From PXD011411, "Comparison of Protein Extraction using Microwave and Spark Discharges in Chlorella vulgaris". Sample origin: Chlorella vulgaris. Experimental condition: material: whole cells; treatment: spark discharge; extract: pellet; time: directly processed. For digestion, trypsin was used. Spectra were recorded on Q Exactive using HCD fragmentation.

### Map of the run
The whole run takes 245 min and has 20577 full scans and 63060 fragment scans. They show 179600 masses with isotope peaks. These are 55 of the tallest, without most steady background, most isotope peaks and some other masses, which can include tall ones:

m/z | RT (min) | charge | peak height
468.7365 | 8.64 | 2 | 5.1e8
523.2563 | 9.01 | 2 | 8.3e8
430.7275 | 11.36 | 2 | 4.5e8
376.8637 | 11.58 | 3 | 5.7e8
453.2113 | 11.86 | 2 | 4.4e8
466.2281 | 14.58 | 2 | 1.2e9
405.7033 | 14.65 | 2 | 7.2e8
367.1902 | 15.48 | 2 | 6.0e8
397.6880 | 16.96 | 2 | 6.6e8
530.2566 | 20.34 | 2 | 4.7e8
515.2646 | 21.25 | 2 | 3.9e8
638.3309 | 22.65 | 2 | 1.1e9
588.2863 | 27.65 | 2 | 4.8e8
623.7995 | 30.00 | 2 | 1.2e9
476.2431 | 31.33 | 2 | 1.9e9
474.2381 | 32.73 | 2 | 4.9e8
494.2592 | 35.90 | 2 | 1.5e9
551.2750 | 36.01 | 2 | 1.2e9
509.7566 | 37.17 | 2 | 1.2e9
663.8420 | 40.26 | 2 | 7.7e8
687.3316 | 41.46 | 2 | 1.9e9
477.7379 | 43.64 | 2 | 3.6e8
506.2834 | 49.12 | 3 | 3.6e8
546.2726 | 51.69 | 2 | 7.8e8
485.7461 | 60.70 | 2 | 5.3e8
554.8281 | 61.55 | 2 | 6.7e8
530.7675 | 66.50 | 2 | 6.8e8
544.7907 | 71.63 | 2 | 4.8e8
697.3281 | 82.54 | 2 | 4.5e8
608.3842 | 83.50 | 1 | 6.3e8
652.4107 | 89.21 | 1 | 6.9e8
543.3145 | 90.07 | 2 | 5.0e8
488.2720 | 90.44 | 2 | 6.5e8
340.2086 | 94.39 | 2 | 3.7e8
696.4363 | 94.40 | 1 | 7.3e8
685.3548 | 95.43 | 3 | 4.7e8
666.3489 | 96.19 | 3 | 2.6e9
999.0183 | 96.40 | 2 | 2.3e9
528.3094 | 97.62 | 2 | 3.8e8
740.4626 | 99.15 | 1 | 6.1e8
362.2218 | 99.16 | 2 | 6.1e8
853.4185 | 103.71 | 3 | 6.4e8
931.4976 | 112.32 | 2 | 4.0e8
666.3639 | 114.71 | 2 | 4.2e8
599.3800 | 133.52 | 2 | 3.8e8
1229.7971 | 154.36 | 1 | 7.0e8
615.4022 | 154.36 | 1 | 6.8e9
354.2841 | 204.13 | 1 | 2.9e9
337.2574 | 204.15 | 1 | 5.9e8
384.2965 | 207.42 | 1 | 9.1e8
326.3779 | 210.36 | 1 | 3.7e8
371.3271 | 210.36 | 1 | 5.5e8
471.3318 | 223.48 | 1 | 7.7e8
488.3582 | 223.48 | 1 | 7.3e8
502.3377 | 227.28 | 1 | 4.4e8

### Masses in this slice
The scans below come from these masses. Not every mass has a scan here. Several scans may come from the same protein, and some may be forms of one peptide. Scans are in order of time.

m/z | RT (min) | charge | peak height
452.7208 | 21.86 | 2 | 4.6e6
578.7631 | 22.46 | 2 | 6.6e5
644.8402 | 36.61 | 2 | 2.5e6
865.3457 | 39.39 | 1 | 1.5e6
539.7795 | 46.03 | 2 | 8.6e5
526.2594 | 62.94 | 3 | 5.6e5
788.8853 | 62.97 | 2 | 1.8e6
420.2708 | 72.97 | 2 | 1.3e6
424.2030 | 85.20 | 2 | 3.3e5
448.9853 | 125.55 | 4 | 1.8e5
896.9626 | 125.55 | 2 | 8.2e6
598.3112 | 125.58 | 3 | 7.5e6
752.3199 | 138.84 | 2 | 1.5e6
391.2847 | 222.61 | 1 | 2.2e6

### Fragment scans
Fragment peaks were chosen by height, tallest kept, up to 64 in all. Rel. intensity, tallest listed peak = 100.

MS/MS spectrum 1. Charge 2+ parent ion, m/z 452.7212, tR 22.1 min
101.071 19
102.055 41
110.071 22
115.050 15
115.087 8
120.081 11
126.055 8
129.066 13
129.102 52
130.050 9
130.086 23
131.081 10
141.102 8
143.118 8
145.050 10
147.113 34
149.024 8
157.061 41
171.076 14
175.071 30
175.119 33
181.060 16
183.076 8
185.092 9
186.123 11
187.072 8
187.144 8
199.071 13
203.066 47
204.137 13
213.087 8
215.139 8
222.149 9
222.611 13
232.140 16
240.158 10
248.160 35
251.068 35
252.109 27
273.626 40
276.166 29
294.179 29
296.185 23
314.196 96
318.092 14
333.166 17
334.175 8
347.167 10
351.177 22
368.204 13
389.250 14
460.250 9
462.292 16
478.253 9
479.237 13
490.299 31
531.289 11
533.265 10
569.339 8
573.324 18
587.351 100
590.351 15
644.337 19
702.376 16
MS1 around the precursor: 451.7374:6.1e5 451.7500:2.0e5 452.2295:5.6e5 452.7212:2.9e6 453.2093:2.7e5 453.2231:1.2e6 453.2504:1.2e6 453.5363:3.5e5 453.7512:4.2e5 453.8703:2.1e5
Explained peaks: 175.119 [y_1+ +R], 276.166 [y_2+ +T], 389.250 [y_3+ +L], 490.299 [y_4+ +T], 587.351 [y_5+ +P], 294.179 [y_5++], 702.376 [y_6+ +D], 203.066 [b_2+ +SD], 318.092 [b_3+ +D], 569.339 [y_5-H2O+], 175.071 [a_2+]
Leading candidate: SDDPTLTR 99%

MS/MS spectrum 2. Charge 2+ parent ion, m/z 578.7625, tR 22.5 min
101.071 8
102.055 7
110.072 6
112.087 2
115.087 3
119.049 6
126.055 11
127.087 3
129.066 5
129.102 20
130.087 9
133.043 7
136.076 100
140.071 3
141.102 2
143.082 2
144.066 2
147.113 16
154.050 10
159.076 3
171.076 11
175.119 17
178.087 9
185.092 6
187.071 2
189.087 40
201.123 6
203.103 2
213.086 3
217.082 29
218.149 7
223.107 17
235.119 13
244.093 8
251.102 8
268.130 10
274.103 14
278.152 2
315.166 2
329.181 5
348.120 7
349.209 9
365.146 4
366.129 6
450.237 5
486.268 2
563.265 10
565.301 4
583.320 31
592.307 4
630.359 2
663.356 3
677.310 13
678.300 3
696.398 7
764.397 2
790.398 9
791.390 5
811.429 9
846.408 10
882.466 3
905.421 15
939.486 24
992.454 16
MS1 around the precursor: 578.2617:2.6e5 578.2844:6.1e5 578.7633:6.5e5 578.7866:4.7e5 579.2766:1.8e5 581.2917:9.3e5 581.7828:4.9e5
Explained peaks: 147.113 [y_1+ +K], 218.149 [y_2+ +A], 563.265 [y_5+ +SEE], 677.310 [y_6+ +N], 790.398 [y_7+ +L], 905.421 [y_8+ +D], 992.454 [y_9+ +S], 251.102 [b_2+ +YS], 366.129 [b_3+ +D], 129.102 [y_1-H2O+], 130.087 [y_1-NH3+], 201.123 [y_2-NH3+], 329.181 [y_3-H2O+], 348.120 [b_3-H2O+], 223.107 [a_2+], 315.166 [internal LNS], 102.055 [immonium E], 136.076 [immonium Y]
Leading candidate: YSDLNSEEAK isolated at M+1 99%

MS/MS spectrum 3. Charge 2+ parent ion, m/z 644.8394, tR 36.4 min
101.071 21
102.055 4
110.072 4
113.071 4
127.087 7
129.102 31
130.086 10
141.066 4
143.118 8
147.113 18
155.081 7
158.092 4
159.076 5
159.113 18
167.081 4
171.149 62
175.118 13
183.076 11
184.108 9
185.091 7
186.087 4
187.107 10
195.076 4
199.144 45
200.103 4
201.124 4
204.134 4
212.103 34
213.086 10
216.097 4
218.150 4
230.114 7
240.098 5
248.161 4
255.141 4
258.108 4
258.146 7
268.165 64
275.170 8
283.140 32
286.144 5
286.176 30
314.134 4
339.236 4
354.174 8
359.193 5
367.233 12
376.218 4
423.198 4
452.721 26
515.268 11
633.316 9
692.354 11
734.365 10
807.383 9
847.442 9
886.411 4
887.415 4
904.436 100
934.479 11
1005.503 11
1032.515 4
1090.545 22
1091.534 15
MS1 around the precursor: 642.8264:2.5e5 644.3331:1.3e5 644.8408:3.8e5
Explained peaks: 147.113 [y_1+ +K], 204.134 [y_2+ +G], 275.170 [y_3+ +A], 376.218 [y_4+ +T], 692.354 [y_7+ +TSQ], 807.383 [y_8+ +D], 904.436 [y_9+ +P], 452.721 [y_9++], 1090.545 [y_11+ +SV], 199.144 [b_2+ +VV], 286.176 [b_3+ +S], 129.102 [y_1-H2O+], 130.086 [y_1-NH3+], 187.107 [y_2-NH3+], 258.146 [y_3-NH3+], 359.193 [y_4-NH3+], 887.415 [y_9-NH3+], 268.165 [b_3-H2O+], 367.233 [b_4-H2O+], 171.149 [a_2+], 185.091 [internal PD-CO], 212.103 [internal QT-H2O], 213.086 [internal PD], 216.097 [internal SQ], 230.114 [internal QT], 314.134 [internal PDT], 101.071 [immonium Q]
Leading candidate: VVSVPDTSQTAGK 99%

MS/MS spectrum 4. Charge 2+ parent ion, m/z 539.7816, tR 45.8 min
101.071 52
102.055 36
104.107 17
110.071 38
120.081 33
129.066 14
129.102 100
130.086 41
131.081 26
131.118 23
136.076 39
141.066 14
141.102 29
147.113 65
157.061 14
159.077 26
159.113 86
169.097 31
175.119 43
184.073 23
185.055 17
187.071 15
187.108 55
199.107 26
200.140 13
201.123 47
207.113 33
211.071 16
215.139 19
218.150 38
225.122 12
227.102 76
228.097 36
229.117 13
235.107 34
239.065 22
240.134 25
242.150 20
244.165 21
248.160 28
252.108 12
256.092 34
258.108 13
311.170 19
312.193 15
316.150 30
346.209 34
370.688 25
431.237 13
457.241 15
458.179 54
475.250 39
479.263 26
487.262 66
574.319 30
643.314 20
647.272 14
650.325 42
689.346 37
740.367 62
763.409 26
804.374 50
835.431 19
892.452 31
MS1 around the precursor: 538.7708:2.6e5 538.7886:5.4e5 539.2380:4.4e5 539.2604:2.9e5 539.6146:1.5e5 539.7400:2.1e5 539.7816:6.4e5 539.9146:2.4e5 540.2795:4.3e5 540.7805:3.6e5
Explained peaks: 175.119 [y_1+ +R], 487.262 [y_4+ +PTN], 650.325 [y_5+ +Y], 763.409 [y_6+ +L], 892.452 [y_7+ +E], 187.108 [b_2+ +SV], 316.150 [b_3+ +E], 689.346 [b_6+ +LYP], 169.097 [b_2-H2O+], 159.113 [a_2+], 102.055 [immonium E], 136.076 [immonium Y]
Leading candidate: SVELYPTNR 90%

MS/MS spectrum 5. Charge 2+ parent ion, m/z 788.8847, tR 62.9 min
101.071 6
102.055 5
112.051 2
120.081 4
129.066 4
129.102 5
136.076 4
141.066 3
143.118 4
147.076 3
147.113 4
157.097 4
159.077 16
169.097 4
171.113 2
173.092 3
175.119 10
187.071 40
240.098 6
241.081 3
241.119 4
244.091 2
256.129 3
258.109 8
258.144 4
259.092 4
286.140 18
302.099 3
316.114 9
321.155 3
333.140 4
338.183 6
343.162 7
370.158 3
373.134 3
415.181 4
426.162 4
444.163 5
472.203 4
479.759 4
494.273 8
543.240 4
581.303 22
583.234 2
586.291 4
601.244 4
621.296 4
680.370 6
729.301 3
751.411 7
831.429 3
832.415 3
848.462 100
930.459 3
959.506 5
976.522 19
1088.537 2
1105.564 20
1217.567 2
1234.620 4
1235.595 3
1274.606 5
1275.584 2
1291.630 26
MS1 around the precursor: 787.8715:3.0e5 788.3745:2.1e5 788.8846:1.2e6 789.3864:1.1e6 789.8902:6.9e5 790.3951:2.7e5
Explained peaks: 175.119 [y_1+ +R], 338.183 [y_2+ +Y], 494.273 [y_4+ +GV], 581.303 [y_5+ +S], 680.370 [y_6+ +V], 751.411 [y_7+ +A], 848.462 [y_8+ +P], 976.522 [y_9+ +Q], 1105.564 [y_10+ +E], 1291.630 [y_12+ +GE], 187.071 [b_2+ +DA], 286.140 [b_3+ +V], 343.162 [b_4+ +G], 472.203 [b_5+ +E], 601.244 [b_6+ +E], 729.301 [b_7+ +Q], 321.155 [y_2-NH3+], 831.429 [y_8-NH3+], 479.759 [y_9-H2O++], 1088.537 [y_10-NH3+], 1217.567 [y_11-NH3+], 1274.606 [y_12-NH3+], 583.234 [b_6-H2O+], 159.077 [a_2+], 258.144 [a_3+], 129.102 [internal VG-CO], 143.118 [internal AV-CO], 157.097 [internal VG], 169.097 [internal PA], 171.113 [internal AV], 240.098 [internal EQ-H2O], 241.081 [internal EE-H2O], 258.109 [internal EQ], 259.092 [internal EE], 316.114 [internal GEE], 415.181 [internal VGEE], 101.071 [immonium Q], 102.055 [immonium E], 136.076 [immonium Y]
Leading candidate: DAVGEEQPAVSGVYR 99%

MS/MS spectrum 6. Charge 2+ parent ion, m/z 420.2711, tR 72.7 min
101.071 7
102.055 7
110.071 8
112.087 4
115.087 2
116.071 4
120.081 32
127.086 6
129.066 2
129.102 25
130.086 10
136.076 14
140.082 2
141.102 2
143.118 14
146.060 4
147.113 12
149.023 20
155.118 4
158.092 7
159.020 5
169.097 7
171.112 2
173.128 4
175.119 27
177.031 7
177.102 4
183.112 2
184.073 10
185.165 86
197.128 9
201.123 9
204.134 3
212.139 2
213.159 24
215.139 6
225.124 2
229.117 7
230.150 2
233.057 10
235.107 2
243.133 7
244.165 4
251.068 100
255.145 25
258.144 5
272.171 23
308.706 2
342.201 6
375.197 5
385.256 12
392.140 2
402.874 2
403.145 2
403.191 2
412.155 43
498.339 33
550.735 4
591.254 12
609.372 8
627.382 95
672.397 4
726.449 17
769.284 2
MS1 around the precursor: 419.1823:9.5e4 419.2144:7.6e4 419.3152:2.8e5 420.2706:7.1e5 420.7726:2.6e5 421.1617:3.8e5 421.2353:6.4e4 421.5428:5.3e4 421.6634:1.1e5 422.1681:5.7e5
Explained peaks: 175.119 [y_1+ +R], 272.171 [y_2+ +P], 385.256 [y_3+ +I], 498.339 [y_4+ +L], 627.382 [y_5+ +E], 726.449 [y_6+ +V], 213.159 [b_2+ +LV], 342.201 [b_3+ +E], 158.092 [y_1-NH3+], 255.145 [y_2-NH3+], 609.372 [y_5-H2O+], 185.165 [a_2+], 201.123 [internal VE-CO], 215.139 [internal EL-CO], 225.124 [internal EL-H2O], 229.117 [internal VE], 243.133 [internal EL], 102.055 [immonium E], 112.087 [immonium R-NH3]
Leading candidate: LVELIPR 99%

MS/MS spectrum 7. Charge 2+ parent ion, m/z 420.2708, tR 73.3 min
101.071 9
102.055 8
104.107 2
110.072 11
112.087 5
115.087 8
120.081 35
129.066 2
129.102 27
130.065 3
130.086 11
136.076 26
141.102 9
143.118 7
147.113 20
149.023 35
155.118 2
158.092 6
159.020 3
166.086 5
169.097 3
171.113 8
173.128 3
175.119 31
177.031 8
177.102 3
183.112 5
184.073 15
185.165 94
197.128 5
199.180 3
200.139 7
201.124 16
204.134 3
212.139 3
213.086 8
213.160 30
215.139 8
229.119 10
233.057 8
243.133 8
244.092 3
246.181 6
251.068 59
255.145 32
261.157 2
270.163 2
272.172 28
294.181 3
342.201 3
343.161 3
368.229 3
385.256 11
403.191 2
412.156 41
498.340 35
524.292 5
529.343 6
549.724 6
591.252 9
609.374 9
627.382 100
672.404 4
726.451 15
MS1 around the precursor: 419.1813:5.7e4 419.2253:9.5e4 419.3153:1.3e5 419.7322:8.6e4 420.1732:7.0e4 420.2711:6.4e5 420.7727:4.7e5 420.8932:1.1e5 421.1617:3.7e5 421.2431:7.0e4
Same precursor as scan 6. The peaks in common include that scan's b_2+, b_3+, y_1+, y_2+, y_3+, y_4+, y_5+ and y_6+.
Explained peaks: 175.119 [y_1+ +R], 272.172 [y_2+ +P], 385.256 [y_3+ +I], 498.340 [y_4+ +L], 627.382 [y_5+ +E], 726.451 [y_6+ +V], 213.160 [b_2+ +LV], 342.201 [b_3+ +E], 158.092 [y_1-NH3+], 255.145 [y_2-NH3+], 368.229 [y_3-NH3+], 609.374 [y_5-H2O+], 185.165 [a_2+], 201.124 [internal VE-CO], 215.139 [internal EL-CO], 229.119 [internal VE], 243.133 [internal EL], 102.055 [immonium E], 112.087 [immonium R-NH3]
Leading candidate: LVELIPR 99%

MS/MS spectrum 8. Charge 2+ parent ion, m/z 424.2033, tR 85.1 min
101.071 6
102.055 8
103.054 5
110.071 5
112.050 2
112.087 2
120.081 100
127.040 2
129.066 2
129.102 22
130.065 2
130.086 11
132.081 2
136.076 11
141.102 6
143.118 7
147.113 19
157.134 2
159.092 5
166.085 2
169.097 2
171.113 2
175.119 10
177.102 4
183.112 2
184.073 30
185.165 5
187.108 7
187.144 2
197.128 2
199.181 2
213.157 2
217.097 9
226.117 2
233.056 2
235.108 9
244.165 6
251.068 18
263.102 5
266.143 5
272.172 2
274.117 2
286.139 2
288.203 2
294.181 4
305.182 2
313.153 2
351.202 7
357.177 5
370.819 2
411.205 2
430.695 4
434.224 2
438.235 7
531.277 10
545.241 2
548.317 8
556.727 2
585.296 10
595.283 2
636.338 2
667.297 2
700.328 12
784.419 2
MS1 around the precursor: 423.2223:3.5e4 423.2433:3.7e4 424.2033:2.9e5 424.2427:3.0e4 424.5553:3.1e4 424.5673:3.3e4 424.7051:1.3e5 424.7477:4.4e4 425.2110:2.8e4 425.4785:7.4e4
Explained peaks: 147.113 [y_1+ +K], 294.181 [y_2+ +F], 351.202 [y_3+ +G], 438.235 [y_4+ +S], 585.296 [y_5+ +F], 700.328 [y_6+ +D], 263.102 [b_2+ +FD], 129.102 [y_1-H2O+], 130.086 [y_1-NH3+], 235.108 [a_2+], 120.081 [immonium F]
Leading candidate: FDFSGFK 99%

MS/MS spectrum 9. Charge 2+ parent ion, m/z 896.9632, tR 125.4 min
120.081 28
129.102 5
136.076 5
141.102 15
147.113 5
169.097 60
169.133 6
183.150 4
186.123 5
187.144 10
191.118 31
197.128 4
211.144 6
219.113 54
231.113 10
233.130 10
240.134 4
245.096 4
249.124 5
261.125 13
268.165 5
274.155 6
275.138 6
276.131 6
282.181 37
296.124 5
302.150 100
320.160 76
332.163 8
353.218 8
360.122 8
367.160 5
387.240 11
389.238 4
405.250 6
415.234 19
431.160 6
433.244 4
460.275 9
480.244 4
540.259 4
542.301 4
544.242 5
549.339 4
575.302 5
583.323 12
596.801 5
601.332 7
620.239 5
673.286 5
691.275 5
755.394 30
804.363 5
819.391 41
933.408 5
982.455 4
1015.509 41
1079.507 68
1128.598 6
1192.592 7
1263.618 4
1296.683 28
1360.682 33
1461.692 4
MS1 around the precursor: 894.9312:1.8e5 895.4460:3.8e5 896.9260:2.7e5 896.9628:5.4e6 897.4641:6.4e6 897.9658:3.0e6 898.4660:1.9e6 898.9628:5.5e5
Explained peaks: 147.113 [y_1+ +K], 389.238 [y_3+ +LE], 460.275 [y_4+ +A], 575.302 [y_5+ +D], 819.391 [y_7+ +PM(ox)], 982.455 [y_8+ +Y], 1079.507 [y_9+ +P], 540.259 [y_9++], 1192.592 [y_10+ +L], 596.801 [y_10++], 1263.618 [y_11+ +A], 1360.682 [y_12+ +P], 219.113 [b_2+ +AF], 320.160 [b_3+ +T], 433.244 [b_4+ +L], 601.332 [b_6+ +PA], 129.102 [y_1-H2O+], 755.394 [y_7-CH4SO+], 1015.509 [y_9-CH4SO+], 1128.598 [y_10-CH4SO+], 1296.683 [y_12-CH4SO+], 302.150 [b_3-H2O+], 415.234 [b_4-H2O+], 583.323 [b_6-H2O+], 191.118 [a_2+], 405.250 [a_4+], 141.102 [internal PA-CO], 169.097 [internal PA], 183.150 [internal LP-CO], 211.144 [internal LP], 231.113 [internal FT-H2O], 233.130 [internal PY-CO], 245.096 [internal PM(ox)], 249.124 [internal FT], 261.125 [internal PY], 282.181 [internal LPA], 360.122 [internal PM(ox)D], 431.160 [internal PM(ox)DA], 542.301 [internal PALPY], 544.242 [internal PM(ox)DAL], 620.239 [internal PYPM(ox)D], 673.286 [internal PM(ox)DALE], 691.275 [internal PYPM(ox)DA], 120.081 [immonium F], 136.076 [immonium Y]
Leading candidate: AFTLPALPYPM(ox)DALEK 98%

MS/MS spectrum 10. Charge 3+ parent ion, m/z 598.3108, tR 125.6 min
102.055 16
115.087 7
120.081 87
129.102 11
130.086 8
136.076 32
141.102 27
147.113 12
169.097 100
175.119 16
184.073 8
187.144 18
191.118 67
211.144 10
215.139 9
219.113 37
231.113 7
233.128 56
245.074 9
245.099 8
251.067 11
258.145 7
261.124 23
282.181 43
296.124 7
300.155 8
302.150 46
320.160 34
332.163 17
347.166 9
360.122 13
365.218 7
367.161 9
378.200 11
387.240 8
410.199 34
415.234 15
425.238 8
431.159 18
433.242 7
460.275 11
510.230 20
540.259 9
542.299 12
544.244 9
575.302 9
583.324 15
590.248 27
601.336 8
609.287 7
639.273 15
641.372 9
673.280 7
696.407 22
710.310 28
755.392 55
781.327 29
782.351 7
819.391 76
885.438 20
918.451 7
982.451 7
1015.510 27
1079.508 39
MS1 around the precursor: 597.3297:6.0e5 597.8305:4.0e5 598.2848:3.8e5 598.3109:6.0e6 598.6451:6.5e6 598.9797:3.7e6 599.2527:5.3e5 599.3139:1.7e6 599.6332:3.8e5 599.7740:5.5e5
Same neutral mass as scan 9, in a different charge state and at about the same time. Shared peaks include scan 9's b_6+, y_1+, y_4+, y_5+, y_7+, y_8+, y_9+ and y_9++.
Explained peaks: 147.113 [y_1+ +K], 460.275 [y_4+ +ALE], 575.302 [y_5+ +D], 819.391 [y_7+ +PM(ox)], 410.199 [y_7++], 982.451 [y_8+ +Y], 1079.508 [y_9+ +P], 540.259 [y_9++], 219.113 [b_2+ +AF], 320.160 [b_3+ +T], 433.242 [b_4+ +L], 601.336 [b_6+ +PA], 129.102 [y_1-H2O+], 130.086 [y_1-NH3+], 258.145 [y_2-H2O+], 755.392 [y_7-CH4SO+], 378.200 [y_7-CH4SO++], 918.451 [y_8-CH4SO+], 1015.510 [y_9-CH4SO+], 302.150 [b_3-H2O+], 415.234 [b_4-H2O+], 583.324 [b_6-H2O+], 696.407 [b_7-H2O+], 191.118 [a_2+], 141.102 [internal PA-CO], 169.097 [internal PA], 187.144 [internal TL-CO], 211.144 [internal LP], 215.139 [internal TL], 233.128 [internal PY-CO], 261.124 [internal PY], 282.181 [internal LPA], 300.155 [internal DAL], 360.122 [internal PM(ox)D], 431.159 [internal PM(ox)DA], 542.299 [internal PALPY], 544.244 [internal PM(ox)DAL], 102.055 [immonium E], 120.081 [immonium F], 136.076 [immonium Y]
Leading candidate: AFTLPALPYPM(ox)DALEK 98%

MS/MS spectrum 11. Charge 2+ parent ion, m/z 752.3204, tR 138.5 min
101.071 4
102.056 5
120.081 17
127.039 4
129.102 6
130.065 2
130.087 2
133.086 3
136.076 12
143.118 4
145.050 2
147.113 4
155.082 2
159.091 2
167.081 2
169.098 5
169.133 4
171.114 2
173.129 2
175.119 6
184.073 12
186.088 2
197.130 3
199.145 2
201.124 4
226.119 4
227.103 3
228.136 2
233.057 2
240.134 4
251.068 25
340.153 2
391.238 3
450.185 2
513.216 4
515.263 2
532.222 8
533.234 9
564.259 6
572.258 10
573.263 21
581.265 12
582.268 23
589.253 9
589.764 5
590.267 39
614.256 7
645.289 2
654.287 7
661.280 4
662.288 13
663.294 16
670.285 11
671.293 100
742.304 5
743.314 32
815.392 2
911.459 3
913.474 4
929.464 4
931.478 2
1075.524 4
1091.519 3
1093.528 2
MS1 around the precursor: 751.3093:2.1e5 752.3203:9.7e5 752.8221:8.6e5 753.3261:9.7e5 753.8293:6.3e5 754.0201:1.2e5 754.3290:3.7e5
Explained peaks: no assignments
Leading candidate: unidentified

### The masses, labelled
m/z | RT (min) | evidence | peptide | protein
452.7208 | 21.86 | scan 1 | SDDPTLTR | Uncharacterized protein (A0A9D4TKJ5)
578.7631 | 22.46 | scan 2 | YSDLNSEEAK isolated at M+1 | AMP-dependent synthetase/ligase domain-containing protein (A0A9D4YUR7)
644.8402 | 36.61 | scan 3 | VVSVPDTSQTAGK | Uncharacterized protein (A0A9D4TKJ5)
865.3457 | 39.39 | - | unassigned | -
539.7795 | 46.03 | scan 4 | SVELYPTNR | AMP-dependent synthetase/ligase domain-containing protein (A0A9D4YUR7)
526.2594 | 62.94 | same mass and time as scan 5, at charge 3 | DAVGEEQPAVSGVYR | AMP-dependent synthetase/ligase domain-containing protein (A0A9D4YUR7)
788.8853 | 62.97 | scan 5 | DAVGEEQPAVSGVYR | AMP-dependent synthetase/ligase domain-containing protein (A0A9D4YUR7)
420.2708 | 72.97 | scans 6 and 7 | LVELIPR | Uncharacterized protein (A0A9D4TKJ5)
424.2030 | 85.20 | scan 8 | FDFSGFK | Uncharacterized protein (A0A9D4TKJ5)
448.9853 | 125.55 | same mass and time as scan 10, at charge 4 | AFTLPALPYPM(ox)DALEK | Superoxide dismutase (A0A9D4YZ89)
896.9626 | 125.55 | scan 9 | AFTLPALPYPM(ox)DALEK | Superoxide dismutase (A0A9D4YZ89)
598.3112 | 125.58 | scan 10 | AFTLPALPYPM(ox)DALEK | Superoxide dismutase (A0A9D4YZ89)
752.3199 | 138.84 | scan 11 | unassigned | -
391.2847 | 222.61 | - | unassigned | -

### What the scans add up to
- Scans 1, 3, 6, 7 and 8: 4 peptides of Uncharacterized protein (D9Q98_006653, A0A9D4TKJ5). These scans cover residues 172-178, 362-381 and 570-577 of its 631 residues.
- Scans 2, 4 and 5: 3 peptides of AMP-dependent synthetase/ligase domain-containing protein (D9Q98_007010, A0A9D4YUR7). These scans cover residues 17-31, 56-64 and 575-584 of its 657 residues.